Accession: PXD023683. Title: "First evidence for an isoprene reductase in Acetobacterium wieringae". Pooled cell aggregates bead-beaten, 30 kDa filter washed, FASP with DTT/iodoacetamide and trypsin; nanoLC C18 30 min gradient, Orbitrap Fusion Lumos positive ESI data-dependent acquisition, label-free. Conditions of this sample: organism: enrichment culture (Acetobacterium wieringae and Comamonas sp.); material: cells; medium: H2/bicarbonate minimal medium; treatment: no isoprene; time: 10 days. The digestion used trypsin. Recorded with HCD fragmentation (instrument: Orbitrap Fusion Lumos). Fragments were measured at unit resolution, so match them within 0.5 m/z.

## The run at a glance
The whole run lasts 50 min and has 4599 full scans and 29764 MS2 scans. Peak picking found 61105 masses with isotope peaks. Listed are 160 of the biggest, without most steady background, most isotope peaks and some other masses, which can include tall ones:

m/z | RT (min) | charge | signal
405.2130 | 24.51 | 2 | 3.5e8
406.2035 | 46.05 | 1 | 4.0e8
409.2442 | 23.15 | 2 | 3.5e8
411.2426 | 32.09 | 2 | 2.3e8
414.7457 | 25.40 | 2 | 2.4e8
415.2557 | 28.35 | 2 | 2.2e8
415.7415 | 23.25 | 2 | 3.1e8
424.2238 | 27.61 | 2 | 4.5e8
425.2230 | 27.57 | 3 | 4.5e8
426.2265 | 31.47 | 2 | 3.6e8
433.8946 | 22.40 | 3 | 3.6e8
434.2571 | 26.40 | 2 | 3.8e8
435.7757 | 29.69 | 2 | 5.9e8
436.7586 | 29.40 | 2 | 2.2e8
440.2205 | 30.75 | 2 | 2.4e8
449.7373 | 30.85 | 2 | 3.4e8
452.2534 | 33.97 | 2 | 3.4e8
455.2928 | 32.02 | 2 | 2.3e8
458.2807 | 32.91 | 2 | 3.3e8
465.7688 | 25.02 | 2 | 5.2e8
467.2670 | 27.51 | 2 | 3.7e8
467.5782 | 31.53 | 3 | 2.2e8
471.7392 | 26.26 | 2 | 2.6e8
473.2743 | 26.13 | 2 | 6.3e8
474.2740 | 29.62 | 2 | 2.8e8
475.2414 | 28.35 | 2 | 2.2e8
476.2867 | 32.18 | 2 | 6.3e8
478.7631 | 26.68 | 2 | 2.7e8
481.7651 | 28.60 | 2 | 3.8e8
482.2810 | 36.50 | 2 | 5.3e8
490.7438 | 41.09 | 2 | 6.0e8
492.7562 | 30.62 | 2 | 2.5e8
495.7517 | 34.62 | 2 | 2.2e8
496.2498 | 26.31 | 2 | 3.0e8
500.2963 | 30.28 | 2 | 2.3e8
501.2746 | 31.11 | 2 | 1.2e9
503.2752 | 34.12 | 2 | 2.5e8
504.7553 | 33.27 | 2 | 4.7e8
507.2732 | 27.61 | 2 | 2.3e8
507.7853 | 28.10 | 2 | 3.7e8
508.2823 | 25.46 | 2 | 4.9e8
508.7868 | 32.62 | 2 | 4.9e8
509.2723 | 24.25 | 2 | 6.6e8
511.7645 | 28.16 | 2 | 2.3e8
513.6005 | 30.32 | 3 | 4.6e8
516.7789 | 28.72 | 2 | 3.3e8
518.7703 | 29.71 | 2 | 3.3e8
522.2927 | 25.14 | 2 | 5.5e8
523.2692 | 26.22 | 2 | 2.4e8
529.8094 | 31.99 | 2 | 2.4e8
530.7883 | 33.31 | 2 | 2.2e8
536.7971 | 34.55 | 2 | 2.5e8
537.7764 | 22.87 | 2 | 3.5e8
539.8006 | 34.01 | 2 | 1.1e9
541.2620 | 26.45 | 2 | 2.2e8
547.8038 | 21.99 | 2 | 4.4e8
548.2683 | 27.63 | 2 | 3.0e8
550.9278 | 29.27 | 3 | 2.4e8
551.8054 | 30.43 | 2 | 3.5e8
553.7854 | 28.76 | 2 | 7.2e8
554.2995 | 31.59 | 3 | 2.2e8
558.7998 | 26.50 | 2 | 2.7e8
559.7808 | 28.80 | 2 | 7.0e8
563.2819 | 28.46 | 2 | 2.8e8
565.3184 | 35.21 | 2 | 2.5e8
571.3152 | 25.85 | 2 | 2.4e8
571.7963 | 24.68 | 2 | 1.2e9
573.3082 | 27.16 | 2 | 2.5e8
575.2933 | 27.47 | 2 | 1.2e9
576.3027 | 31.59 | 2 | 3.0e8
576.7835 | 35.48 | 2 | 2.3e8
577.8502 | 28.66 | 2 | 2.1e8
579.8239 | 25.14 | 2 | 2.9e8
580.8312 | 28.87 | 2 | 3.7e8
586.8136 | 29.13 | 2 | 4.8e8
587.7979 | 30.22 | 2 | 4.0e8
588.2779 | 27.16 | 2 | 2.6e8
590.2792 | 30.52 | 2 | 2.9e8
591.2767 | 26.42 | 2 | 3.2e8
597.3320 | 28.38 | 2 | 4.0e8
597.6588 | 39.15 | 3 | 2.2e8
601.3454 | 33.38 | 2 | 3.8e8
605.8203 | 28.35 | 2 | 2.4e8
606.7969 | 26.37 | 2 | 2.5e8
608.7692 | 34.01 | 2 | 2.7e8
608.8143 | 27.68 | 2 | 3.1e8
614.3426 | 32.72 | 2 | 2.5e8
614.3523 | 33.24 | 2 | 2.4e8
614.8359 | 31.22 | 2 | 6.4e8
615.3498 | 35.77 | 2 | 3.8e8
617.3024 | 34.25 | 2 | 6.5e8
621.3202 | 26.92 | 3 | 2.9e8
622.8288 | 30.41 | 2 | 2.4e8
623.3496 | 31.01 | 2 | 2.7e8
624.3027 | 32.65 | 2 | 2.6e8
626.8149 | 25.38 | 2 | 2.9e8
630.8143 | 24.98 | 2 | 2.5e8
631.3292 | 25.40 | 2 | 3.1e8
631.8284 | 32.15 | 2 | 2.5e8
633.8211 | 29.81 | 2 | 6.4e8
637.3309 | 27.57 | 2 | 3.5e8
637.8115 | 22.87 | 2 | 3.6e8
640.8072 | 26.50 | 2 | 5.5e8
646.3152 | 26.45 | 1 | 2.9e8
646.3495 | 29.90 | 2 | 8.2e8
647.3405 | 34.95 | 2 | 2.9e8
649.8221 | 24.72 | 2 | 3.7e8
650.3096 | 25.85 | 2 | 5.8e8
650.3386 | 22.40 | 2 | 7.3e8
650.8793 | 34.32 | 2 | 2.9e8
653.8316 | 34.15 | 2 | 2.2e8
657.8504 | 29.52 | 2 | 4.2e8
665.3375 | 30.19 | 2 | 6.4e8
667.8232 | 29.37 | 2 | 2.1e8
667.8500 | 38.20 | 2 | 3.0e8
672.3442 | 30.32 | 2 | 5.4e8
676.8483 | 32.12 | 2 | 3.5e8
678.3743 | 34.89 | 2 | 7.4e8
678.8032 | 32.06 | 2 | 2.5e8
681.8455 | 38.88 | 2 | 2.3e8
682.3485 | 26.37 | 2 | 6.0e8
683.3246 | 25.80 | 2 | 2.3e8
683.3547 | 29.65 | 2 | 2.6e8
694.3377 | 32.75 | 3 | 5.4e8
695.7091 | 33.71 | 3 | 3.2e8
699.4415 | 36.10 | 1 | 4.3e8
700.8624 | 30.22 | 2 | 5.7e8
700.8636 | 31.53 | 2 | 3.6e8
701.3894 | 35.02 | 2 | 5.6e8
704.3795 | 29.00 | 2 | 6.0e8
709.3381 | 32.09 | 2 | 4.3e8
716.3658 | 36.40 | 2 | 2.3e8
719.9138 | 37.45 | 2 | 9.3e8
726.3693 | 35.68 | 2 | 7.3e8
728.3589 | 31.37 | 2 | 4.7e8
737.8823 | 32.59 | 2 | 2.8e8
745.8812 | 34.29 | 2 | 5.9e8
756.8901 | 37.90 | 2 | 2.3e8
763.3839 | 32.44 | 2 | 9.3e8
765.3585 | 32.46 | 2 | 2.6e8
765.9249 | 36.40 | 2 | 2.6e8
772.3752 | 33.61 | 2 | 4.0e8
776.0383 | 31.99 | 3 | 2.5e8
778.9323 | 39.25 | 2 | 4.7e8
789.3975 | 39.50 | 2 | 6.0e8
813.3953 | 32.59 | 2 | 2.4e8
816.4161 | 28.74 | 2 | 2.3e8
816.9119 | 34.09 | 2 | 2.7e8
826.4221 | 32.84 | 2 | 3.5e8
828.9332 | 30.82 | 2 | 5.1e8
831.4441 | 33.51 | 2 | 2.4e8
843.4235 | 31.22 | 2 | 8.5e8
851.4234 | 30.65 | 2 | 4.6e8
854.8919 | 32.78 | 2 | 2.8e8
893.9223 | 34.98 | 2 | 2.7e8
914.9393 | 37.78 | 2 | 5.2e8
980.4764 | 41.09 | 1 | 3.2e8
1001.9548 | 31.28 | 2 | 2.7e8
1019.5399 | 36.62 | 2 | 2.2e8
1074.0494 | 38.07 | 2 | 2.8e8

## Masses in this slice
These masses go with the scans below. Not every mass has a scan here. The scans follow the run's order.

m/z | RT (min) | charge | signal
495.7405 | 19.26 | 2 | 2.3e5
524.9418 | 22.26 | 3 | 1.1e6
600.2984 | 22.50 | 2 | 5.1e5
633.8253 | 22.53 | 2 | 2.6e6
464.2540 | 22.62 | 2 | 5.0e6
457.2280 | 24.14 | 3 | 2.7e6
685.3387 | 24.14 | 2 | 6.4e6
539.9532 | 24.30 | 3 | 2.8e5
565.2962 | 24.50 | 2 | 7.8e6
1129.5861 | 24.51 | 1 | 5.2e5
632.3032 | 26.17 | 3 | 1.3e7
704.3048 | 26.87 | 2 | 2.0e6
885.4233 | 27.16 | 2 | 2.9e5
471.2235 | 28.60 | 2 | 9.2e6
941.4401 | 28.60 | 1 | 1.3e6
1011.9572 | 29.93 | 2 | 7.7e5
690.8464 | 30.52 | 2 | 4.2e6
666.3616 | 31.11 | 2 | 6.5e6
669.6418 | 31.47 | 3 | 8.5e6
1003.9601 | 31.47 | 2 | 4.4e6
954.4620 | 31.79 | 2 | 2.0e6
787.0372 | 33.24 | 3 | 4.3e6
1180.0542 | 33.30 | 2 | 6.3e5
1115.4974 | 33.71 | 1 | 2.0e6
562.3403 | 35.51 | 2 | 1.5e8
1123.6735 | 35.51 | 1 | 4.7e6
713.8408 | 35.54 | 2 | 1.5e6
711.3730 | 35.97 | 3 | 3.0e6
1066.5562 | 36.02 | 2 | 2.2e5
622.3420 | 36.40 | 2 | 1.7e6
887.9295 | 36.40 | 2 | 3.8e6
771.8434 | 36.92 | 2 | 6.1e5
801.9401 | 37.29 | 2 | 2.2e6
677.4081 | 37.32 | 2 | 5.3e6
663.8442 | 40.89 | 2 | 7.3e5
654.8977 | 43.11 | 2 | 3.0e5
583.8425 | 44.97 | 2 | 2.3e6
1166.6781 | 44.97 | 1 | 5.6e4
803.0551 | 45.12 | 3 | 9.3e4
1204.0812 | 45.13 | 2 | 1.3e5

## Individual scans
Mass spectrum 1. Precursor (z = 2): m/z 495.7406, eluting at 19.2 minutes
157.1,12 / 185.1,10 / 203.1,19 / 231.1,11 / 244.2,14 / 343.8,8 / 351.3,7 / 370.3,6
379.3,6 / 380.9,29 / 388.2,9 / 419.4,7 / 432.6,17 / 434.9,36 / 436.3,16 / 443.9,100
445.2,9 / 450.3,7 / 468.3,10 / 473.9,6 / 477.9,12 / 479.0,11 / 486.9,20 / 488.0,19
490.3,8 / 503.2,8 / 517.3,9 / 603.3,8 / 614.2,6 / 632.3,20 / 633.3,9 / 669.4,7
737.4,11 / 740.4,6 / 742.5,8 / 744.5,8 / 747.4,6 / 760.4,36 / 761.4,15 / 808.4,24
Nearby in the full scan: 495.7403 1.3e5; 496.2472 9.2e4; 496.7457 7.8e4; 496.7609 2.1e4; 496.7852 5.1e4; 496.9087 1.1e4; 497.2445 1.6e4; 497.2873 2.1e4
Putative peptide: TEKEDGSPK (prob. 0.99)
What each peak is:
a2: 203.1
b2: 231.1
y2: 244.2
y4-H2O: 370.3
y7²⁺: 380.9
y4: 388.2
y8-H2O²⁺: 436.3
parent-H2O²⁺: 486.9
y5: 503.2
b5: 603.3
y6-H2O: 614.2
y6: 632.3
y6 iso1: 633.3
y7-H2O: 742.5
b7: 747.4
y7: 760.4
y7 iso1: 761.4

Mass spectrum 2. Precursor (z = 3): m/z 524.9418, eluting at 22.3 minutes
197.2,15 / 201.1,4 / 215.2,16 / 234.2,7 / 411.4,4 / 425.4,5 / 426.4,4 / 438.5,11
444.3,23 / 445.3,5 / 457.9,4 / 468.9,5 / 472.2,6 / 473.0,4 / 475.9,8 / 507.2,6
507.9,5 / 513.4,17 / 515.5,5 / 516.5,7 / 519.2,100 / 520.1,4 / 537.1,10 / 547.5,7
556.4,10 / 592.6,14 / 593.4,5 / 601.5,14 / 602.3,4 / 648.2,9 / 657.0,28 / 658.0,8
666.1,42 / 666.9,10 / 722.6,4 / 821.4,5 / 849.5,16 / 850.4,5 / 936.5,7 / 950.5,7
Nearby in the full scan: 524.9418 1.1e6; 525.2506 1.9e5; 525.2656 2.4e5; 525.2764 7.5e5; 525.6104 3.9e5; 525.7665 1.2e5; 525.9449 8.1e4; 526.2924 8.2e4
Putative peptide: EIEEEKNKEPLSK (prob. 0.99)
What each peak is:
a2: 215.2
y2: 234.2
y4: 444.3
y4 iso1: 445.3
y8²⁺: 472.2
parent-H2O³⁺: 519.2
y9²⁺: 537.1
b9-H2O²⁺ or y5-NH3: 556.4
y10-H2O²⁺: 592.6
y10²⁺: 601.5
y11-H2O²⁺: 657.0
y11²⁺: 666.1
y12²⁺: 722.6

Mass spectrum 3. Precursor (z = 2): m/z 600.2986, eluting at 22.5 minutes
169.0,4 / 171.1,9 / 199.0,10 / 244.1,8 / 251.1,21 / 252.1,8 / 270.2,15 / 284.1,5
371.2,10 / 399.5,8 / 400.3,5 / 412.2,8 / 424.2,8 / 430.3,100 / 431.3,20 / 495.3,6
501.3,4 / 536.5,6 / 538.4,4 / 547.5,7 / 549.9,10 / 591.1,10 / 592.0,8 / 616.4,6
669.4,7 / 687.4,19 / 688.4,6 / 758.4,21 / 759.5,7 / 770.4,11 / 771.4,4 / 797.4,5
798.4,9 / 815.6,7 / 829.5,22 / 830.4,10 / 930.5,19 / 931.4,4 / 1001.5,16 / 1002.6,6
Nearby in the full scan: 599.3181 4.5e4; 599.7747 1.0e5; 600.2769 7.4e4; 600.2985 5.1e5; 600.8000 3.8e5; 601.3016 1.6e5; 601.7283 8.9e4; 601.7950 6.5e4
Putative peptide: TPATAAAADPGEK (prob. 0.99)
What each peak is:
a2: 171.1
b2: 199.0
b3: 270.2
b4: 371.2
y4-H2O: 412.2
b5-H2O: 424.2
y4: 430.3
y4 iso1: 431.3
b6-H2O: 495.3
y11²⁺: 501.3
y12²⁺: 549.9
parent-H2O²⁺: 591.1
y6: 616.4
y7-H2O: 669.4
y7: 687.4
y7 iso1: 688.4
y8: 758.4
y8 iso1: 759.5
b9: 770.4
b9 iso1: 771.4
y9: 829.5
y9 iso1: 830.4
y10: 930.5
y10 iso1: 931.4
y11: 1001.5
y11 iso1: 1002.6

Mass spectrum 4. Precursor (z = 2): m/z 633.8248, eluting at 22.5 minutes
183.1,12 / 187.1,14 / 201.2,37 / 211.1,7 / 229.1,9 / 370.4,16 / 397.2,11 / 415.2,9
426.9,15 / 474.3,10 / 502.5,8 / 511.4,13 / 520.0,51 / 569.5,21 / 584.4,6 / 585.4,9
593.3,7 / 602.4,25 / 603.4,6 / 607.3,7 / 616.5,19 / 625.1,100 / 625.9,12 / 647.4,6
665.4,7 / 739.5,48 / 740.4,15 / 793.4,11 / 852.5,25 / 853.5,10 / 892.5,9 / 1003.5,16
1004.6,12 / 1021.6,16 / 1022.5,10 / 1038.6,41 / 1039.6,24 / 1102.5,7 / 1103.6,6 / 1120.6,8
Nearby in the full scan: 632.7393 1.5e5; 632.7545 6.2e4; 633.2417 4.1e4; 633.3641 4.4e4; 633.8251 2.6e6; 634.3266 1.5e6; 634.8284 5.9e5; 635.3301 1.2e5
Putative peptide: EVGELHQNNVK (prob. 0.99)
What each peak is:
a2: 201.2
b2-H2O: 211.1
b2: 229.1
y6²⁺: 370.4
b4-H2O: 397.2
b4: 415.2
y7²⁺: 426.9
y4: 474.3
y9²⁺: 520.0
y10²⁺: 569.5
y5-H2O: 584.4
y5-NH3: 585.4
y5: 602.4
y5 iso1: 603.4
parent-H2O²⁺: 625.1
b6-H2O: 647.4
b6: 665.4
y6: 739.5
y6 iso1: 740.4
b7: 793.4
y7: 852.5
y7 iso1: 853.5
b9-H2O: 1003.5
b9-H2O iso1: 1004.6
b9: 1021.6
b9 iso1: 1022.5
y9: 1038.6
y9 iso1: 1039.6
b10-H2O: 1102.5
b10: 1120.6

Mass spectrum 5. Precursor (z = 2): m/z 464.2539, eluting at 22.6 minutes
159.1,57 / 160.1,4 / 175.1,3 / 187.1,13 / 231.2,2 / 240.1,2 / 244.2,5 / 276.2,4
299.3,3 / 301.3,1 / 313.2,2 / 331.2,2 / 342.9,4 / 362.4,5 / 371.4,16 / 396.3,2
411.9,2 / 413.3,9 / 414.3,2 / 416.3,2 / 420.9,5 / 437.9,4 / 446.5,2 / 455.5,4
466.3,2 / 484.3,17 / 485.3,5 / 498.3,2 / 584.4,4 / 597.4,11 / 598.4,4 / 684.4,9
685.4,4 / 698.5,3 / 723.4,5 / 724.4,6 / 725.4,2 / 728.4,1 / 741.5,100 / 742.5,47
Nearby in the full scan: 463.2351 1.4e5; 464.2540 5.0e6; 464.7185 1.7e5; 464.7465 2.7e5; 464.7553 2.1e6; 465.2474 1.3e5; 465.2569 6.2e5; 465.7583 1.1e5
Putative peptide: SVGSLAHTR (prob. 0.99)
What each peak is:
a2: 159.1
y1: 175.1
b2: 187.1
b3: 244.2
y2: 276.2
y5²⁺: 299.3
b4-H2O: 313.2
b4: 331.2
y6²⁺: 342.9
y7²⁺: 371.4
y3: 413.3
y3 iso1: 414.3
y8²⁺: 420.9
y4-H2O: 466.3
y4: 484.3
y4 iso1: 485.3
y5: 597.4
y5 iso1: 598.4
y6: 684.4
y6 iso1: 685.4
y7-H2O: 723.4
y7-NH3: 724.4
y7-NH3 iso1: 725.4
y7: 741.5
y7 iso1: 742.5

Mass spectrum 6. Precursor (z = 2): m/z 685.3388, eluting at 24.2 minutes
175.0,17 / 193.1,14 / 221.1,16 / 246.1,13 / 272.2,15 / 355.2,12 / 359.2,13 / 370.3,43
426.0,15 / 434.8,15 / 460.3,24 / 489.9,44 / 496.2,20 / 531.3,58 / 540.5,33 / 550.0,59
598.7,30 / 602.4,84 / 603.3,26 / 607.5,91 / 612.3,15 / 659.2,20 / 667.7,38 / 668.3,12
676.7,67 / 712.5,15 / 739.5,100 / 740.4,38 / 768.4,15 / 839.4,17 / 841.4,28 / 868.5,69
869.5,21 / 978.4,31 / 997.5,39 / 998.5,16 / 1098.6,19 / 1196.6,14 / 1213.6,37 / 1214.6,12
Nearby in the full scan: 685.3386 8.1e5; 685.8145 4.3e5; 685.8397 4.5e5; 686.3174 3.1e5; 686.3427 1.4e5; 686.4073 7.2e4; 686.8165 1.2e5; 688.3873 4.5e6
Putative peptide: GVDTEEHAATIAR (prob. 0.99)
What each peak is:
y1: 175.0
y2: 246.1
b3: 272.2
b4-H2O: 355.2
y3: 359.2
y7²⁺: 370.3
y8-H2O²⁺: 426.0
y8²⁺: 434.8
y4: 460.3
y5: 531.3
y10²⁺: 550.0
y6: 602.4
y6 iso1: 603.3
y11²⁺: 607.5
parent-H2O²⁺: 676.7
y7: 739.5
y7 iso1: 740.4
b7: 768.4
b8: 839.4
y8: 868.5
y8 iso1: 869.5
y9: 997.5
y9 iso1: 998.5
y10: 1098.6
y11-NH3: 1196.6
y11: 1213.6
y11 iso1: 1214.6

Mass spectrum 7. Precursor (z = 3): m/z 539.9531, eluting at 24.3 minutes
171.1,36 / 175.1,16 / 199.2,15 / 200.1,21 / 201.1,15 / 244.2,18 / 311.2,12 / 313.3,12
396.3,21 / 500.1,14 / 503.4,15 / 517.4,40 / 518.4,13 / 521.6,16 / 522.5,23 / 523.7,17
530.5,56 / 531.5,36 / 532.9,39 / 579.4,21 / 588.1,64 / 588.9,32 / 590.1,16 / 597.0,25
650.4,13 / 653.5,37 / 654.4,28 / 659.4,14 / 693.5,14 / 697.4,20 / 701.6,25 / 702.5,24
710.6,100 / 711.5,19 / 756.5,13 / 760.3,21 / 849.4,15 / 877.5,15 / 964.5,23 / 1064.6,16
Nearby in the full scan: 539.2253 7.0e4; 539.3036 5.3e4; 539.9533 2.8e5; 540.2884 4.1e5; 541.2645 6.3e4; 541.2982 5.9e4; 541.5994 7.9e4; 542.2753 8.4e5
Putative peptide: VVNIQGTDHHGTIAR (prob. 0.99)
What each peak is:
a2: 171.1
y1: 175.1
b2: 199.2
b3: 313.3
y7²⁺: 396.3
y5: 517.4
y5 iso1: 518.4
y10²⁺: 532.9
y11²⁺: 597.0
y12²⁺: 653.5
y13²⁺: 710.6
y14²⁺: 760.3
b9: 964.5
y10: 1064.6

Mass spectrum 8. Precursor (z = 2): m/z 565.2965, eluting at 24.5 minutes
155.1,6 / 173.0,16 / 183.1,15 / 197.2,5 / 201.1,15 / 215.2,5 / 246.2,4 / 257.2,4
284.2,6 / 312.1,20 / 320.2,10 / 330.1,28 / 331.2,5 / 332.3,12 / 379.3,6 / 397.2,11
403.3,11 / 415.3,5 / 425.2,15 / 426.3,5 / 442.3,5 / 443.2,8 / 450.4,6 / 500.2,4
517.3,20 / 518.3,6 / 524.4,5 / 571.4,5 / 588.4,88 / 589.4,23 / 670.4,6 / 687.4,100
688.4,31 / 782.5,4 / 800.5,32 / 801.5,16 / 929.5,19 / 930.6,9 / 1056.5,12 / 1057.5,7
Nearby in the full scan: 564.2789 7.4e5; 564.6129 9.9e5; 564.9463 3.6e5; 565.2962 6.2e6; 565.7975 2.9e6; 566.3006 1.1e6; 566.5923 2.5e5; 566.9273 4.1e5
Putative peptide: EAEIVANAGQK (prob. 0.99)
What each peak is:
a2: 173.0
b2-H2O: 183.1
b2: 201.1
y2-H2O: 257.2
b3-H2O: 312.1
b3: 330.1
y3: 332.3
y4: 403.3
a4: 415.3
b4-H2O: 425.2
b4: 443.2
y5-NH3: 500.2
y5: 517.3
y5 iso1: 518.3
b5-H2O: 524.4
y6-NH3: 571.4
y6: 588.4
y6 iso1: 589.4
y7-NH3: 670.4
y7: 687.4
y7 iso1: 688.4
y8-H2O: 782.5
y8: 800.5
y8 iso1: 801.5
y9: 929.5
y9 iso1: 930.6

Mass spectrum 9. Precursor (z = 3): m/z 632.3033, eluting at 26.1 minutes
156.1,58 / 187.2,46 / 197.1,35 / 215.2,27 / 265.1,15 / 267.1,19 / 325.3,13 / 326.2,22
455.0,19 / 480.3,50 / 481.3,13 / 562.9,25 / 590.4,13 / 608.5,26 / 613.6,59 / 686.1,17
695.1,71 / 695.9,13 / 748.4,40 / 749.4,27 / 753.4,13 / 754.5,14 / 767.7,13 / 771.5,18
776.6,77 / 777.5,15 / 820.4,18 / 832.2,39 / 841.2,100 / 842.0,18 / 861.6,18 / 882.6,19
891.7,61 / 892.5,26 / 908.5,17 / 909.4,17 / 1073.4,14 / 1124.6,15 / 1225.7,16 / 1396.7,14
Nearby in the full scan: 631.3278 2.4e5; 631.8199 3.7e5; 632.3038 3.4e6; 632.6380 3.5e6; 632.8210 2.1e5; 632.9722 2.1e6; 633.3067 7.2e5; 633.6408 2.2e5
Putative peptide: LTEYYTSEHYKPVQH (prob. 0.99)
What each peak is:
y1: 156.1
a2: 187.2
b2-H2O: 197.1
b2: 215.2
y2-NH3: 267.1
b3-H2O: 326.2
y7²⁺: 455.0
y4: 480.3
y4 iso1: 481.3
b9²⁺ or y9²⁺: 562.9
y5-H2O: 590.4
y5: 608.5
y10²⁺: 613.6
y11-H2O²⁺: 686.1
y11²⁺: 695.1
b6-H2O or y6-H2O: 753.4
y6-NH3: 754.5
y12-H2O²⁺: 767.7
y6 or b6: 771.5
y12²⁺: 776.6
y13²⁺: 841.2
b14-H2O²⁺: 861.6
y14-H2O²⁺: 882.6
y14²⁺: 891.7
y7: 908.5
y9 or b9: 1124.6
y10: 1225.7

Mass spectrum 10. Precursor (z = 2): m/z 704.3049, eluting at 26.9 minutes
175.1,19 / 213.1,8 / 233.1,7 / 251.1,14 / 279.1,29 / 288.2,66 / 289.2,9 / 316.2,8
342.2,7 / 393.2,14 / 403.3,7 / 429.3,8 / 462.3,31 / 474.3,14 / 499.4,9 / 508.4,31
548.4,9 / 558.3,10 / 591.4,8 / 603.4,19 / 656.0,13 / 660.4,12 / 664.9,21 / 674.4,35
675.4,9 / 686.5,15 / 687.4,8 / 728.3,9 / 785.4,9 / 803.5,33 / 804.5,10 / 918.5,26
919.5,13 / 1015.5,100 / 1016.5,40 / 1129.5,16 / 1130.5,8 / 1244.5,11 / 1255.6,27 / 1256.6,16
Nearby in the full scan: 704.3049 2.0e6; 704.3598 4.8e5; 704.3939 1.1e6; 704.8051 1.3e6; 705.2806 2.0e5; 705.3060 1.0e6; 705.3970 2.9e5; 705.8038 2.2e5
Putative peptide: YDNPDEAEADIR (prob. 0.99)
What each peak is:
y1: 175.1
a2: 251.1
b2: 279.1
y2: 288.2
b3: 393.2
y3: 403.3
a4: 462.3
y4: 474.3
y9-H2O²⁺: 499.4
y9²⁺: 508.4
y5: 603.4
y6: 674.4
y6 iso1: 675.4
y7-H2O: 785.4
y7: 803.5
y7 iso1: 804.5
y8: 918.5
y8 iso1: 919.5
y9: 1015.5
y9 iso1: 1016.5
y10: 1129.5
y10 iso1: 1130.5
y11: 1244.5

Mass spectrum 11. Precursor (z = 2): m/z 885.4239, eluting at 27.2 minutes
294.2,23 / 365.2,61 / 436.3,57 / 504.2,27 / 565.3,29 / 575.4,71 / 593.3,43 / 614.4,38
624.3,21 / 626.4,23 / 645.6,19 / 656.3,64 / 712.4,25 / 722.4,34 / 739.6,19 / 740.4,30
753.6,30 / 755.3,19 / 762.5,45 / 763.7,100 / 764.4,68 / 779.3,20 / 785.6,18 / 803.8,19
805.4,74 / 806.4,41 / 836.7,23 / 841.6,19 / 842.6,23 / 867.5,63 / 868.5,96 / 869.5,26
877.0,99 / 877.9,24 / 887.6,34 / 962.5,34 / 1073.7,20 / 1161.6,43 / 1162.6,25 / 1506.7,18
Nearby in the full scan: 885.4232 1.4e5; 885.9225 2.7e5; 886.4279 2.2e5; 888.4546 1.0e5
Putative peptide: YTSEQAQSIHDSYLK (prob. 0.70) / anything else (prob. 0.30)
What each peak is:
y11²⁺: 645.6
y13²⁺: 753.6
y6: 762.5
y8: 962.5
y9-NH3: 1073.7
y10: 1161.6
y10 iso1: 1162.6

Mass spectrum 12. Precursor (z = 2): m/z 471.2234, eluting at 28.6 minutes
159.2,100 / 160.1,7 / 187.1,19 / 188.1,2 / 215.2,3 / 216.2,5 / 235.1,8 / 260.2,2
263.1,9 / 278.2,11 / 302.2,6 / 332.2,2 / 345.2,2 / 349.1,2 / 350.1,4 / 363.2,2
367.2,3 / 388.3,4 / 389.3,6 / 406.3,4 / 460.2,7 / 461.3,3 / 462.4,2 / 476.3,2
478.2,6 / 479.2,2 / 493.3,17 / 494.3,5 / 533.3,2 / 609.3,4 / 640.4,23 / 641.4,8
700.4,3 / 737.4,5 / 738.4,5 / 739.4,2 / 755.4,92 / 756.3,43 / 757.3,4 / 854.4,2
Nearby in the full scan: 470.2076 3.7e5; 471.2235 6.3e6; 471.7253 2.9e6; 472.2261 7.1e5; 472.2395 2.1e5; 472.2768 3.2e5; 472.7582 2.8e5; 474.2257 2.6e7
Putative peptide: SVDFSQMK (prob. 0.99)
What each peak is:
a2: 159.2
b2: 187.1
y2-H2O: 260.2
y2: 278.2
b3: 302.2
y3-H2O: 388.3
y3-NH3: 389.3
y3: 406.3
y4-NH3: 476.3
y4: 493.3
y4 iso1: 494.3
y5: 640.4
y5 iso1: 641.4
y6-H2O: 737.4
y6-NH3: 738.4
y6-NH3 iso1: 739.4
y6: 755.4
y6 iso1: 756.3

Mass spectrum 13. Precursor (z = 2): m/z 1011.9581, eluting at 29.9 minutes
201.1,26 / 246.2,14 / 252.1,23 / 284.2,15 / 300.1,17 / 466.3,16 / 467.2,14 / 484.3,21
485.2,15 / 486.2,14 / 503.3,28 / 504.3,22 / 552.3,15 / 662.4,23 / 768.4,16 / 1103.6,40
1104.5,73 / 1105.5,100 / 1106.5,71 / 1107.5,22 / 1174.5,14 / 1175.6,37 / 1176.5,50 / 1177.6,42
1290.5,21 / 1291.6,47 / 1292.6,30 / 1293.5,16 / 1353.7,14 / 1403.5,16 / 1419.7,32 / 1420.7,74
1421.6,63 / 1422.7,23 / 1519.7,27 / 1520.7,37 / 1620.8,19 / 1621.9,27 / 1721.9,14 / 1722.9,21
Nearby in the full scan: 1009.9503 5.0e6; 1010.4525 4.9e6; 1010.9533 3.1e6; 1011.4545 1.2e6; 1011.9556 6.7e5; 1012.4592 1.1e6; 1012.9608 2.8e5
Putative peptide: NHM[+15.9949]SALTDQQISEFEEK (prob. 0.90)
What each peak is:
b2: 252.1
y4: 552.3
y6: 768.4
y11: 1353.7
y13-H2O: 1519.7
y13-NH3: 1520.7

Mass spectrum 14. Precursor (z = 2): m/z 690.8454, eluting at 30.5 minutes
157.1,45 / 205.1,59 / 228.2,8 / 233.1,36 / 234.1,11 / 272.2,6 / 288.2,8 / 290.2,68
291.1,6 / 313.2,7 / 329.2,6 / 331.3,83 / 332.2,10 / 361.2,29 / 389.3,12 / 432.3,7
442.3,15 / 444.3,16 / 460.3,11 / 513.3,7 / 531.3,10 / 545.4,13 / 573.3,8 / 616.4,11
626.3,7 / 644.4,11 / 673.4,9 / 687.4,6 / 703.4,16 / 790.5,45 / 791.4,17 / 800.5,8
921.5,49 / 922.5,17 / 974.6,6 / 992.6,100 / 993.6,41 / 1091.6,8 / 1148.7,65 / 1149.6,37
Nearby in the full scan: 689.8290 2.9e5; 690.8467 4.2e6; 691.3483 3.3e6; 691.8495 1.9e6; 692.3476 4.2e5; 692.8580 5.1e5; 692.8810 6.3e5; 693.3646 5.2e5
Putative peptide: TMGVAMSSATLPSK (prob. 0.99)
What each peak is:
a2: 205.1
b2: 233.1
y2: 234.1
b3-H2O: 272.2
b3: 290.2
y3-H2O: 313.2
y3: 331.3
a4: 361.2
b4: 389.3
a5: 432.3
b5-H2O: 442.3
y4: 444.3
b5: 460.3
y5: 545.4
b6-H2O: 573.3
y6: 616.4
y7: 703.4
y8: 790.5
y8 iso1: 791.4
y9: 921.5
y9 iso1: 922.5
y10-H2O: 974.6
y10: 992.6
y10 iso1: 993.6
y11: 1091.6
y12: 1148.7
y12 iso1: 1149.6

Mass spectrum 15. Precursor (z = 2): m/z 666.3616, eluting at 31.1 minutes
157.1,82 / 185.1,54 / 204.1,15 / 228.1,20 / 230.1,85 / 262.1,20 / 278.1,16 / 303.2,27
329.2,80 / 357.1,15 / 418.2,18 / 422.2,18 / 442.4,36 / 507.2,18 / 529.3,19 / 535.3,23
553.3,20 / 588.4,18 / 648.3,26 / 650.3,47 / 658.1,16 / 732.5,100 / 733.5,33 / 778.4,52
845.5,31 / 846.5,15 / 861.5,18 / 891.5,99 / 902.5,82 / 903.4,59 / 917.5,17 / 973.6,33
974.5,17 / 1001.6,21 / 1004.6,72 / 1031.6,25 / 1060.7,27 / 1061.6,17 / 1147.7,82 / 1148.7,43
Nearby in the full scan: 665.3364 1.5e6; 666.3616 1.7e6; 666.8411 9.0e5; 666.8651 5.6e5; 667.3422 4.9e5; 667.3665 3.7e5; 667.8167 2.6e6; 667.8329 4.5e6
Putative peptide: AISSAGIGSGLDVGK (prob. 0.99)
What each peak is:
a2: 157.1
b2: 185.1
y2: 204.1
y3: 303.2
y4: 418.2
y6: 588.4
y8: 732.5
y8 iso1: 733.5
y9: 845.5
y9 iso1: 846.5
y10: 902.5
y10 iso1: 903.4
y11: 973.6
y11 iso1: 974.5
a12: 1001.6
y12: 1060.7
y12 iso1: 1061.6
y13: 1147.7
y13 iso1: 1148.7

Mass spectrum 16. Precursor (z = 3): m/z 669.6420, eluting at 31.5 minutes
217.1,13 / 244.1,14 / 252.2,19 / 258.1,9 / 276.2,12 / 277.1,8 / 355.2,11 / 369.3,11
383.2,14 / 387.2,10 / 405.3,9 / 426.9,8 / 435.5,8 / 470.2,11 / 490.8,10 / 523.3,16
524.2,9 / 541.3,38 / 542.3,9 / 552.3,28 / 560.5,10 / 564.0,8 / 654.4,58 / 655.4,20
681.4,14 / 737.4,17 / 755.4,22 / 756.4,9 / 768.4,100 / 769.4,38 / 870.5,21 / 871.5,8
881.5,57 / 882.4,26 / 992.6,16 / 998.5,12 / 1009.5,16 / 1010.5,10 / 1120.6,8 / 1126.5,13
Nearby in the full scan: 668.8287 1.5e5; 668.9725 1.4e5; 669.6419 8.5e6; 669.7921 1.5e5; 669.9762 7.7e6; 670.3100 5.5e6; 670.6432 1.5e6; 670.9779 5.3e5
Relative to scan 13, the neutral mass is about 16.00 Da lighter. The peaks in common include that scan's b2, y4 and y6.
Putative peptide: NHMSALTDQQISEFEEK (prob. 0.99)
What each peak is:
b2: 252.2
y2-H2O: 258.1
y2: 276.2
a3: 355.2
b3: 383.2
y3-H2O: 387.2
y3: 405.3
b8-H2O²⁺: 426.9
b4: 470.2
b9-H2O²⁺: 490.8
b5-H2O: 523.3
b5: 541.3
b5 iso1: 542.3
y4: 552.3
y9-H2O²⁺: 560.5
b10²⁺: 564.0
b6: 654.4
b6 iso1: 655.4
y5: 681.4
b7-H2O: 737.4
b7: 755.4
b7 iso1: 756.4
y6: 768.4
b8: 870.5
b8 iso1: 871.5
y7: 881.5
y7 iso1: 882.4
y8-NH3: 992.6
b9: 998.5
y8: 1009.5
y8 iso1: 1010.5
y9-NH3: 1120.6
b10: 1126.5

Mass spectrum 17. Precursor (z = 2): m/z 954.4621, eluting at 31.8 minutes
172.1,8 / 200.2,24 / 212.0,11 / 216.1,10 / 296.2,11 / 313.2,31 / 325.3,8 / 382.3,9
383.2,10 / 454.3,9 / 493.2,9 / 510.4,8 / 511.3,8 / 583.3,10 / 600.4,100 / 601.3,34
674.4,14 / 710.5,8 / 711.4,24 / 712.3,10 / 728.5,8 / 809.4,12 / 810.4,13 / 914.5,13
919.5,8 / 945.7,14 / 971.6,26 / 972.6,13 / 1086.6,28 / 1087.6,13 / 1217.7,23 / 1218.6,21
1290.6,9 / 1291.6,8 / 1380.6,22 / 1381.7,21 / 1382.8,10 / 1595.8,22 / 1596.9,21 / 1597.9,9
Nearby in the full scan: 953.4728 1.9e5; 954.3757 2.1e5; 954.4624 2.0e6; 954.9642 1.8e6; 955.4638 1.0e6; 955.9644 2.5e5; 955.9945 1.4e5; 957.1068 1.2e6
Putative peptide: QAISQYMDGSVQPNIEK (prob. 0.99)
What each peak is:
a2: 172.1
b2: 200.2
b3-NH3: 296.2
b3: 313.2
b4-H2O: 382.3
b4-NH3: 383.2
b5-H2O: 510.4
b5-NH3: 511.3
y5-NH3: 583.3
y5: 600.4
y5 iso1: 601.3
b6-NH3: 674.4
y6-H2O: 710.5
y6-NH3: 711.4
y6-NH3 iso1: 712.3
y6: 728.5
y7-H2O: 809.4
y7-NH3: 810.4
y8: 914.5
b8-H2O: 919.5
parent-H2O²⁺: 945.7
y9: 971.6
y9 iso1: 972.6
y10: 1086.6
y10 iso1: 1087.6
y11: 1217.7
y11 iso1: 1218.6
b12-H2O: 1290.6
y12: 1380.6
y12 iso1: 1381.7
y14: 1595.8
y14 iso1: 1596.9

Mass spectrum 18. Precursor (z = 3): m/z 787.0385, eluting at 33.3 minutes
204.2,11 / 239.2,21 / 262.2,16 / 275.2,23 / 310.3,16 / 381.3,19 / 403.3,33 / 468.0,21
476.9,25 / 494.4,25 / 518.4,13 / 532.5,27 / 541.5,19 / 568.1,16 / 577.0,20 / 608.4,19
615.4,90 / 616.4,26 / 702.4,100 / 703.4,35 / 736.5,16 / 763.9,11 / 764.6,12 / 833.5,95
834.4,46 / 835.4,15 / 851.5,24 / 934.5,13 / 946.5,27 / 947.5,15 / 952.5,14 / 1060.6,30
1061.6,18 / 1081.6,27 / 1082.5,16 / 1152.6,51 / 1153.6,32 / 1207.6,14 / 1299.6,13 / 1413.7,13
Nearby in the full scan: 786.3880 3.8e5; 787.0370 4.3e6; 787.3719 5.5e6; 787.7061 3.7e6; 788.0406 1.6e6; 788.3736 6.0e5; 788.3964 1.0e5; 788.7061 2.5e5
Putative peptide: THAALNQDTEAFNLMSPDGAAGK (prob. 0.99)
What each peak is:
y2: 204.2
b2: 239.2
y3: 275.2
b3: 310.3
b4: 381.3
y5: 403.3
b9²⁺: 476.9
b5: 494.4
y6: 518.4
b10²⁺: 541.5
b11²⁺: 577.0
b6: 608.4
y7: 615.4
y7 iso1: 616.4
y8: 702.4
y8 iso1: 703.4
b7: 736.5
b14²⁺: 763.9
y9: 833.5
y9 iso1: 834.4
b8: 851.5
b9-H2O: 934.5
y10: 946.5
y10 iso1: 947.5
b9: 952.5
y11: 1060.6
y11 iso1: 1061.6
b10: 1081.6
b10 iso1: 1082.5
b11: 1152.6
b11 iso1: 1153.6
y12: 1207.6
b12: 1299.6
b13: 1413.7

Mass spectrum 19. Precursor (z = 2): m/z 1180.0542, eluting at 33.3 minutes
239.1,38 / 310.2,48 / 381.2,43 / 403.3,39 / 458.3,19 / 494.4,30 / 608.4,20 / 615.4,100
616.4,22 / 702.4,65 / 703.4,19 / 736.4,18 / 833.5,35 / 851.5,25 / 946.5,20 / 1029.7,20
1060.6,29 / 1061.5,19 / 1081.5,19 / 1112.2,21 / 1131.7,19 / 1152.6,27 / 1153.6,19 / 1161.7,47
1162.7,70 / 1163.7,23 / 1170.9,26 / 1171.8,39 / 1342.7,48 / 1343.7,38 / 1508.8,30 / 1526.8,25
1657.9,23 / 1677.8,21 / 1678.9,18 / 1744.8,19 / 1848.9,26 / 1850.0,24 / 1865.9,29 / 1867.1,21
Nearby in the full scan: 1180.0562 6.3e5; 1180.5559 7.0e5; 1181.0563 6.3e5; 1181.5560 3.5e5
Same neutral mass as scan 18, in a different charge state and at about the same time. Shared peaks include scan 18's b10, b11, y5, y7, y8, y9, y10 and y11.
Putative peptide: THAALNQDTEAFNLMSPDGAAGK (prob. 0.99)
What each peak is:
b2: 239.1
b3: 310.2
b4: 381.2
y5: 403.3
b5: 494.4
b6: 608.4
y7: 615.4
y7 iso1: 616.4
y8: 702.4
y8 iso1: 703.4
b7: 736.4
y9: 833.5
b8: 851.5
y10: 946.5
y11: 1060.6
y11 iso1: 1061.5
b10: 1081.5
b11: 1152.6
b11 iso1: 1153.6
parent-H2O²⁺: 1170.9
y15: 1508.8
b14: 1526.8
b15: 1657.9
b16: 1744.8
y18-NH3: 1848.9
y18-NH3 iso1: 1850.0
y18: 1865.9
y18 iso1: 1867.1

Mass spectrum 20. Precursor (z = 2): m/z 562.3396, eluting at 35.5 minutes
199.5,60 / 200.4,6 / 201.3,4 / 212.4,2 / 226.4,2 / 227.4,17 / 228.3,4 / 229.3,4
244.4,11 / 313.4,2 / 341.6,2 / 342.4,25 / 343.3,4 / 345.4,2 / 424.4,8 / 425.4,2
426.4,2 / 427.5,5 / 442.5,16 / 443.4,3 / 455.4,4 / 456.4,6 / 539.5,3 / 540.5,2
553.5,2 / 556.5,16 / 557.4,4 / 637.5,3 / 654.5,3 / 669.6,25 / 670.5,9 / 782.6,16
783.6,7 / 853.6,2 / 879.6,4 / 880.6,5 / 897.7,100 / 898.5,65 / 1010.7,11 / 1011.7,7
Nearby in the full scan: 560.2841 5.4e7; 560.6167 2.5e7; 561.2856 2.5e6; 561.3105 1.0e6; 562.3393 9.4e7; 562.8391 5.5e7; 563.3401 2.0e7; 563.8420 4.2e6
Putative peptide: LIDILNPTPK (prob. 0.99)
What each peak is:
a2: 199.5
b2: 227.4
y2: 244.4
b3: 342.4
y3: 345.4
y4-H2O: 424.4
a4: 427.5
y4: 442.5
y4 iso1: 443.4
b4: 455.4
y5-NH3: 539.5
y5-NH3 iso1: 540.5
y5: 556.5
y5 iso1: 557.4
y6: 669.6
y6 iso1: 670.5
y7: 782.6
y7 iso1: 783.6
y8-H2O: 879.6
y8: 897.7
y8 iso1: 898.5
y9: 1010.7
y9 iso1: 1011.7

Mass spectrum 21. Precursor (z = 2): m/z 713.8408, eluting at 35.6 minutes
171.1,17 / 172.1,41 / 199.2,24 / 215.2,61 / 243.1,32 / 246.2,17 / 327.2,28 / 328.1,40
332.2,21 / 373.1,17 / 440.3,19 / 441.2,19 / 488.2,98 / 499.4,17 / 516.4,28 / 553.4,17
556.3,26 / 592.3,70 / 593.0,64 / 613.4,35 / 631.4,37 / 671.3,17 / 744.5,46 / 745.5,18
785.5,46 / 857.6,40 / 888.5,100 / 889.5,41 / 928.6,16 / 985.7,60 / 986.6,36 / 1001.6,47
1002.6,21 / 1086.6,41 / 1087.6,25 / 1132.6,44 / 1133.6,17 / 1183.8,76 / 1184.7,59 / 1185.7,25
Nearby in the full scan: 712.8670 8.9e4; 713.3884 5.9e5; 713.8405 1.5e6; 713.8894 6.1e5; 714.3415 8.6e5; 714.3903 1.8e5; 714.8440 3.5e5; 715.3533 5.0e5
Putative peptide: no reliable match

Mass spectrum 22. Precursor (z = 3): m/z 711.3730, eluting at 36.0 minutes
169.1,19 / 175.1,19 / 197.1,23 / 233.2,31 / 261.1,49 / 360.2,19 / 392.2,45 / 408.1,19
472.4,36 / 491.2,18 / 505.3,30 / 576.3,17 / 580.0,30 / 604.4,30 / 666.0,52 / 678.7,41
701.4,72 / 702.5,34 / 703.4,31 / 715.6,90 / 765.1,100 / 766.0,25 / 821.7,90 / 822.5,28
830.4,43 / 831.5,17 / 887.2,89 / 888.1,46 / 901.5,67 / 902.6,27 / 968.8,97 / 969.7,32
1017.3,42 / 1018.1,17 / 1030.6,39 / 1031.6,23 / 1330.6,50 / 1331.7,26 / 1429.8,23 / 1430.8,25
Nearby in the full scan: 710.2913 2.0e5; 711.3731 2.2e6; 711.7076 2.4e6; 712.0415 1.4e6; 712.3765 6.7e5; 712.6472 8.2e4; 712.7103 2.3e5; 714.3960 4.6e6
Putative peptide: VPYMLVVGDKEAEGGDLALR (prob. 0.99)
What each peak is:
a2: 169.1
y1: 175.1
b2: 197.1
b3: 360.2
y4: 472.4
b4: 491.2
a5: 576.3
y11²⁺: 580.0
b5: 604.4
y13²⁺: 666.0
y19³⁺: 678.7
y7: 701.4
y7 iso1: 702.5
y14²⁺: 715.6
y15²⁺: 765.1
y16²⁺: 821.7
y8: 830.4
y8 iso1: 831.5
y17²⁺: 887.2
y9: 901.5
y9 iso1: 902.6
y18²⁺: 968.8
y19²⁺: 1017.3
y10: 1030.6
y10 iso1: 1031.6
y13: 1330.6
y13 iso1: 1331.7
y14: 1429.8
y14 iso1: 1430.8

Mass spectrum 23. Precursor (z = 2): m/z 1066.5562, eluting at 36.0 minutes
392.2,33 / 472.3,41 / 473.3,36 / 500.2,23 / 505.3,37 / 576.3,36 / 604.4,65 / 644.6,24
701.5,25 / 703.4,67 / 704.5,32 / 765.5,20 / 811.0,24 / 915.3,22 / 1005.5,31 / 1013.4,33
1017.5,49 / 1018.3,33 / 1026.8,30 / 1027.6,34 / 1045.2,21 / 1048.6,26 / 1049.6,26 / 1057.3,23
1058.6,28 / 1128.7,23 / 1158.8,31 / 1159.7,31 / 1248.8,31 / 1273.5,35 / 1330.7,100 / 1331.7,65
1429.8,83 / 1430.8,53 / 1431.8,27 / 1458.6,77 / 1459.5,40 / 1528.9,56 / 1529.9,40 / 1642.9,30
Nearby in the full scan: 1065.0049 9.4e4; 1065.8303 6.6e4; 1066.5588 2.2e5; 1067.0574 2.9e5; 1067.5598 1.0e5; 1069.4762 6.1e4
The same neutral mass as scan 22, at another charge and at about the same time. Recurring here: that scan's b5, y4, y7, y13, y14 and y19²⁺.
Putative peptide: VPYMLVVGDKEAEGGDLALR (prob. 0.90)
What each peak is:
y4: 472.3
b5: 604.4
y6: 644.6
y7: 701.5
b6: 703.4
b6 iso1: 704.5
y19²⁺: 1017.5
parent-H2O²⁺: 1057.3
y11: 1158.8
y12: 1273.5
y13: 1330.7
y13 iso1: 1331.7
y14: 1429.8
y14 iso1: 1430.8
y15: 1528.9
y15 iso1: 1529.9
b16-H2O: 1642.9

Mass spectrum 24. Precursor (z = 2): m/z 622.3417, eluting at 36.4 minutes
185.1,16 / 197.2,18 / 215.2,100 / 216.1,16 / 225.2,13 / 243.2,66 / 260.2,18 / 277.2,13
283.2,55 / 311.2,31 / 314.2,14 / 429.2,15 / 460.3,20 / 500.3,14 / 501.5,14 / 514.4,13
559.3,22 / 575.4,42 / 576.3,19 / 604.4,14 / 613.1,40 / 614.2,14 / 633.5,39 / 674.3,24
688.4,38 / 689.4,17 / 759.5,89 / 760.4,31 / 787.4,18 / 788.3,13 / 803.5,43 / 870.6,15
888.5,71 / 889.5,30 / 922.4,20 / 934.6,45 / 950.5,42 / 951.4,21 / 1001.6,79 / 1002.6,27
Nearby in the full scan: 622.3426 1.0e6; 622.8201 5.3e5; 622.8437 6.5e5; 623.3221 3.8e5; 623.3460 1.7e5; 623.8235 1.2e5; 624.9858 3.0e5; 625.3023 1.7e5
Putative peptide: EILEAIDAEIK (prob. 0.95)
What each peak is:
a2: 215.2
b2-H2O: 225.2
b2: 243.2
y2: 260.2
y4: 460.3
y9²⁺: 501.5
y5: 575.4
y5 iso1: 576.3
parent-H2O²⁺: 613.1
y6: 688.4
y6 iso1: 689.4
y7: 759.5
y7 iso1: 760.4
y8-H2O: 870.6
y8: 888.5
y8 iso1: 889.5
y9: 1001.6
y9 iso1: 1002.6

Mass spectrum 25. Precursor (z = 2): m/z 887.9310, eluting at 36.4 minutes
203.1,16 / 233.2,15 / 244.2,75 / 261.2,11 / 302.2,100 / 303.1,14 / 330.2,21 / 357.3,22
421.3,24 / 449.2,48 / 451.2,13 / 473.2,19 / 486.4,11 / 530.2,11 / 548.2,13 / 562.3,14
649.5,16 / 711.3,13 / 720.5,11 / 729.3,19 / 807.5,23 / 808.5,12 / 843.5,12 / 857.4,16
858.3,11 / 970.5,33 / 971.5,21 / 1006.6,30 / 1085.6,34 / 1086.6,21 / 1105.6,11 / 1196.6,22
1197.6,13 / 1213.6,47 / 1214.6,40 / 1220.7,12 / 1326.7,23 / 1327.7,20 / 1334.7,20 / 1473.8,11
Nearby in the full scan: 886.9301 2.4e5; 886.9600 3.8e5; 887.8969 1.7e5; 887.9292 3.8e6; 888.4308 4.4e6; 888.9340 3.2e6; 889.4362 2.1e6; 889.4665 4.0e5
Putative peptide: SDVFIQDYSAYEIPK (prob. 0.99)
What each peak is:
b2: 203.1
y2: 244.2
b3: 302.2
y3: 357.3
a4: 421.3
b4: 449.2
y4: 486.4
b5: 562.3
y5: 649.5
y6: 720.5
y7: 807.5
y7 iso1: 808.5
y8: 970.5
y8 iso1: 971.5
y9: 1085.6
y9 iso1: 1086.6
y10-NH3: 1196.6
y10-NH3 iso1: 1197.6
y10: 1213.6
y10 iso1: 1214.6
y11: 1326.7
y11 iso1: 1327.7
y12: 1473.8

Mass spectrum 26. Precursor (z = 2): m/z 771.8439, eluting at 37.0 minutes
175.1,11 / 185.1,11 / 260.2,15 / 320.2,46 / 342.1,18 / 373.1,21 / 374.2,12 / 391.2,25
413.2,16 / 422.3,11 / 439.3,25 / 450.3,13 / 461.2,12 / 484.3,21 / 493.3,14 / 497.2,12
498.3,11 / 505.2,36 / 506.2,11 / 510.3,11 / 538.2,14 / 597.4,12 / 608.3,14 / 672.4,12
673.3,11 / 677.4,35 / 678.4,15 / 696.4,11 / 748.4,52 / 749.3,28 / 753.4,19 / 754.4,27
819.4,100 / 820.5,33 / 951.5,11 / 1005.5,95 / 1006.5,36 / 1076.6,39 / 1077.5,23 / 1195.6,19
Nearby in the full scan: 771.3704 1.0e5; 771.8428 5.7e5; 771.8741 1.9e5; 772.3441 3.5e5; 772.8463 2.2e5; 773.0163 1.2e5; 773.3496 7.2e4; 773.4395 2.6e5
Putative peptide: FGDFAWAAGDMQAR (prob. 0.99)
What each peak is:
y1: 175.1
b3: 320.2
a4: 439.3
y4: 505.2
y4 iso1: 506.2
a5: 510.3
b5: 538.2
y6: 677.4
y6 iso1: 678.4
a6: 696.4
y7: 748.4
y7 iso1: 749.3
y8: 819.4
y8 iso1: 820.5
y9: 1005.5
y9 iso1: 1006.5
y10: 1076.6
y10 iso1: 1077.5

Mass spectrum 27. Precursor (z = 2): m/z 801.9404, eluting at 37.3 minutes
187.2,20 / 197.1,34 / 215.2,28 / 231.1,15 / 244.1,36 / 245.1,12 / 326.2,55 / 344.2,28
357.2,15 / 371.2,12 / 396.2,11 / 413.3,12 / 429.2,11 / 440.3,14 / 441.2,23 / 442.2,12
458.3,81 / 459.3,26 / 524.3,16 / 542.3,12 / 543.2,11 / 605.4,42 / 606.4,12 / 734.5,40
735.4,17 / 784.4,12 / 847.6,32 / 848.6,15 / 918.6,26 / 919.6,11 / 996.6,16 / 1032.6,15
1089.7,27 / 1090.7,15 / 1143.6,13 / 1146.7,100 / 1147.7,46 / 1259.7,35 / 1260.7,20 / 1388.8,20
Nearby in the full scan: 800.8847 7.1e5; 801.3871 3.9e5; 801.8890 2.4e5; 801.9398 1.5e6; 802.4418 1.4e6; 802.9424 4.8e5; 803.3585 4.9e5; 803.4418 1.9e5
Putative peptide: ITELGGNAIEFPTIK (prob. 0.99)
What each peak is:
a2: 187.2
b2-H2O: 197.1
b2: 215.2
b3-H2O: 326.2
b3: 344.2
a4: 429.2
y4-H2O or b4-NH3: 440.3
y4-NH3: 441.2
y4: 458.3
y4 iso1: 459.3
y5: 605.4
y5 iso1: 606.4
y6: 734.5
y6 iso1: 735.4
y7: 847.6
y7 iso1: 848.6
y8: 918.6
y8 iso1: 919.6
y9: 1032.6
y10: 1089.7
y10 iso1: 1090.7
y11: 1146.7
y11 iso1: 1147.7
y12: 1259.7
y12 iso1: 1260.7
y13: 1388.8

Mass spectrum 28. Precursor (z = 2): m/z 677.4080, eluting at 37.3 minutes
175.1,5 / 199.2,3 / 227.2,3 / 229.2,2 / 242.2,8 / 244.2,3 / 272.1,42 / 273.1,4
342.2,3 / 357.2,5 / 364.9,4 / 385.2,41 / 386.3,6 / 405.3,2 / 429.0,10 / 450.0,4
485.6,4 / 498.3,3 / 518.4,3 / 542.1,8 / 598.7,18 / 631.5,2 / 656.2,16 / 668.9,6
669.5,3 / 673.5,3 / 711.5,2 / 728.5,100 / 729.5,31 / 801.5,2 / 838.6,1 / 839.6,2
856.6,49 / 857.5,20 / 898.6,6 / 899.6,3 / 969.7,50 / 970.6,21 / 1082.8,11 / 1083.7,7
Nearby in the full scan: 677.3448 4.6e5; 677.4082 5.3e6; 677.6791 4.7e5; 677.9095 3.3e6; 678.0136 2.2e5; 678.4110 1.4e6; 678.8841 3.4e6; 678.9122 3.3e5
Putative peptide: [+43.0058]-DIIIKPIITER (prob. 0.85) / anything else (prob. 0.15)
What each peak is:
y1: 175.1
a2: 244.2
b2: 272.1
a3: 357.2
y6²⁺: 364.9
b3: 385.2
b3 iso1: 386.3
y3: 405.3
y7²⁺: 429.0
b4: 498.3
y4: 518.4
y9²⁺: 542.1
y10²⁺: 598.7
y5: 631.5
y6-NH3: 711.5
y6: 728.5
y6 iso1: 729.5
y7-H2O: 838.6
y7-NH3: 839.6
y7: 856.6
y7 iso1: 857.5
y8: 969.7
y8 iso1: 970.6
y9: 1082.8
y9 iso1: 1083.7

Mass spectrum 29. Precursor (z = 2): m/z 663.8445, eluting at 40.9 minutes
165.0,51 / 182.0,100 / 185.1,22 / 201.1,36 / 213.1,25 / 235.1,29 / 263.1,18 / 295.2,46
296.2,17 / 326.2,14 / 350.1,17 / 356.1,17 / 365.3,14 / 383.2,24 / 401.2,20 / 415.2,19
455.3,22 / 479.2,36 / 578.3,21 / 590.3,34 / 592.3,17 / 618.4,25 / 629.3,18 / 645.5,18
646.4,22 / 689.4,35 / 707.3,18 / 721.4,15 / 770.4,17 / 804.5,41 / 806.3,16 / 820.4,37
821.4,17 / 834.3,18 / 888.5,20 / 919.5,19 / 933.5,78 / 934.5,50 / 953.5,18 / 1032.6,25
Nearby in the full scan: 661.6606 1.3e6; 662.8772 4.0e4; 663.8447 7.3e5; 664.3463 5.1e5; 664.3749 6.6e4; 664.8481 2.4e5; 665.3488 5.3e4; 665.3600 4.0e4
Putative peptide: VLLEYADEVIY (prob. 0.99)
What each peak is:
y1: 182.0
a2: 185.1
b2: 213.1
y2: 295.2
b3: 326.2
b4: 455.3
b5: 618.4
b6: 689.4
b7: 804.5
b8: 933.5
b8 iso1: 934.5
b9: 1032.6

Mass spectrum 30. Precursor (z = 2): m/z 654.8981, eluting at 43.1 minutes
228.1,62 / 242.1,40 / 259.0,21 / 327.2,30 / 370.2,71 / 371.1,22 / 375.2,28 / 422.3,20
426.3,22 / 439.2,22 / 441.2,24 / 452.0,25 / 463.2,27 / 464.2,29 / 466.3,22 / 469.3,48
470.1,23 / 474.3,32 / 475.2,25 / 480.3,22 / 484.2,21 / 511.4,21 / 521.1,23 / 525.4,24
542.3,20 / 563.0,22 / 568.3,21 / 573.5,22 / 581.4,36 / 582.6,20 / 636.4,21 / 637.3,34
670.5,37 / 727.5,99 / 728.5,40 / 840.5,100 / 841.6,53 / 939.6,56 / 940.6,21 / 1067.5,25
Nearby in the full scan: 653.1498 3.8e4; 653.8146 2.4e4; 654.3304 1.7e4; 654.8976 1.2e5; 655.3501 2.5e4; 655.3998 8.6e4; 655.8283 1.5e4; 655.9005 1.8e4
Putative peptide: [+43.0058]-VVQVIGPVVDIK (prob. 0.80) / anything else (prob. 0.20)
What each peak is:
b2: 242.1
b3: 370.2
b3 iso1: 371.1
y3: 375.2
a4: 441.2
b4: 469.3
y4: 474.3
y5: 573.5
y6: 670.5
y7: 727.5
y7 iso1: 728.5
y8: 840.5
y8 iso1: 841.6
y9: 939.6
y9 iso1: 940.6
y10: 1067.5

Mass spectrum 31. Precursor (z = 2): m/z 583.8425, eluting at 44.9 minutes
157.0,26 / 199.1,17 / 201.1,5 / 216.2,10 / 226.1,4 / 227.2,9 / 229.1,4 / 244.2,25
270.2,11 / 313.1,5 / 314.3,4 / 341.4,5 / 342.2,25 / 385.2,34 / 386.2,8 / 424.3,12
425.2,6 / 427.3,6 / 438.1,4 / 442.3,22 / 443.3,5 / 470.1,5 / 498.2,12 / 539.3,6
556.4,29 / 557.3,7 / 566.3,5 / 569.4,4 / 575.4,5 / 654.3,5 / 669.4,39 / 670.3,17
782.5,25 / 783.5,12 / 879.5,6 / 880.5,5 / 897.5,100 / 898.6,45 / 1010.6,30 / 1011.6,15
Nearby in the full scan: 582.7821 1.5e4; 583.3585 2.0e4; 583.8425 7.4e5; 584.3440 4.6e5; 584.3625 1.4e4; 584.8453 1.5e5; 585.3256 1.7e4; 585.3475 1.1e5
Relative to scan 20, this peptide measures about 43.01 Da heavier. The peaks in common include scan 20's y2, y4, y5, y6, y7, y8 and y9. Moved by the same mass: scan 20's b2 to 270.2, b3 to 385.2, b4 to 498.2.
Putative peptide: [+43.0058]-LIDILNPTPK (prob. 0.85) / anything else (prob. 0.15)
What each peak is:
b1: 157.0
y2-H2O: 226.1
y2-NH3: 227.2
y2: 244.2
b2: 270.2
b3: 385.2
b3 iso1: 386.2
y4-H2O: 424.3
y4: 442.3
y4 iso1: 443.3
b4: 498.2
y5-NH3: 539.3
y5: 556.4
y5 iso1: 557.3
y6: 669.4
y6 iso1: 670.3
y7: 782.5
y7 iso1: 783.5
y8-H2O: 879.5
y8: 897.5
y8 iso1: 898.6
y9: 1010.6
y9 iso1: 1011.6

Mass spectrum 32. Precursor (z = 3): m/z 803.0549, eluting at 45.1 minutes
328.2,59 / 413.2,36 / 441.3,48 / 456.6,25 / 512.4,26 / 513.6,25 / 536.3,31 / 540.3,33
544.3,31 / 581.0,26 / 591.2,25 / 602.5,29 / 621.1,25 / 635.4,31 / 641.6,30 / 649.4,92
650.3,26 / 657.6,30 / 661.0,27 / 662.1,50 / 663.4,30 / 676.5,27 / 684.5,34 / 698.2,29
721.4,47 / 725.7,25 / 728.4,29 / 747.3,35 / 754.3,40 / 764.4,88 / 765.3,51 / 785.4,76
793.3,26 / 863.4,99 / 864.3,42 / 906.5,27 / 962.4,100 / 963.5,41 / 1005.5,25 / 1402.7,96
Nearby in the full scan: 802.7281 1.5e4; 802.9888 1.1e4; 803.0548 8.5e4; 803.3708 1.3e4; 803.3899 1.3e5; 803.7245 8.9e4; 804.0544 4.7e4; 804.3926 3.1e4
Putative peptide: EYMAQGLLVPDDLVVDMVEDR (prob. 0.90)
What each peak is:
y5: 649.4
y5 iso1: 650.3
y6-NH3: 747.3
y6: 764.4
y6 iso1: 765.3
b7: 793.3
y7: 863.4
y7 iso1: 864.3
b8: 906.5
y8: 962.4
y8 iso1: 963.5
b9: 1005.5
y12: 1402.7

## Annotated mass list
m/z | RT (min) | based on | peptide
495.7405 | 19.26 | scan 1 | TEKEDGSPK
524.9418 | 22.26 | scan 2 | EIEEEKNKEPLSK
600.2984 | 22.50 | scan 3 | TPATAAAADPGEK
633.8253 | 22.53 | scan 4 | EVGELHQNNVK
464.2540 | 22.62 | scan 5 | SVGSLAHTR
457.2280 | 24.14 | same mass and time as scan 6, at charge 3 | GVDTEEHAATIAR
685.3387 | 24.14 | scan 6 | GVDTEEHAATIAR
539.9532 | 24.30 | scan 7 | VVNIQGTDHHGTIAR
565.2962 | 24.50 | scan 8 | EAEIVANAGQK
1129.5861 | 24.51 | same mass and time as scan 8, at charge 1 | EAEIVANAGQK
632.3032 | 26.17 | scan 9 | LTEYYTSEHYKPVQH
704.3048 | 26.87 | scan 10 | YDNPDEAEADIR
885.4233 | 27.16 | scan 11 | YTSEQAQSIHDSYLK (uncertain)
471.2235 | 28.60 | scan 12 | SVDFSQMK
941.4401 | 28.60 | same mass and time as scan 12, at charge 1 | SVDFSQMK
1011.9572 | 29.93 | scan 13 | NHM[+15.9949]SALTDQQISEFEEK
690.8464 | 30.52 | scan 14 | TMGVAMSSATLPSK
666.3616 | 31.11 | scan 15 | AISSAGIGSGLDVGK
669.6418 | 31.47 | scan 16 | NHMSALTDQQISEFEEK
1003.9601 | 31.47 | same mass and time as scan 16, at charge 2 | NHMSALTDQQISEFEEK
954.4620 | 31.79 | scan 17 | QAISQYMDGSVQPNIEK
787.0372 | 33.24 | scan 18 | THAALNQDTEAFNLMSPDGAAGK
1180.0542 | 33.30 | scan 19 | THAALNQDTEAFNLMSPDGAAGK
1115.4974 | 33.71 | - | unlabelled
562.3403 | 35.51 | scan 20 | LIDILNPTPK
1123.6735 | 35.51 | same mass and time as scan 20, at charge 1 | LIDILNPTPK
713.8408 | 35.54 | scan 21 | unlabelled
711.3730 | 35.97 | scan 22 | VPYMLVVGDKEAEGGDLALR
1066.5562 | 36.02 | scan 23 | VPYMLVVGDKEAEGGDLALR
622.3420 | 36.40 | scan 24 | EILEAIDAEIK
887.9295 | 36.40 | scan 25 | SDVFIQDYSAYEIPK
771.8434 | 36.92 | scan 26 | FGDFAWAAGDMQAR
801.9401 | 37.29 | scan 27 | ITELGGNAIEFPTIK
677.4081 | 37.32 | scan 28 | [+43.0058]-DIIIKPIITER
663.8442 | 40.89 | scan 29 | VLLEYADEVIY
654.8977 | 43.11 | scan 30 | [+43.0058]-VVQVIGPVVDIK (uncertain)
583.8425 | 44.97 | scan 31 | [+43.0058]-LIDILNPTPK
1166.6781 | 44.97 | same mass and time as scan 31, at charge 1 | [+43.0058]-LIDILNPTPK
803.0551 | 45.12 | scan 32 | EYMAQGLLVPDDLVVDMVEDR
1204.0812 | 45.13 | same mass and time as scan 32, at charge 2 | EYMAQGLLVPDDLVVDMVEDR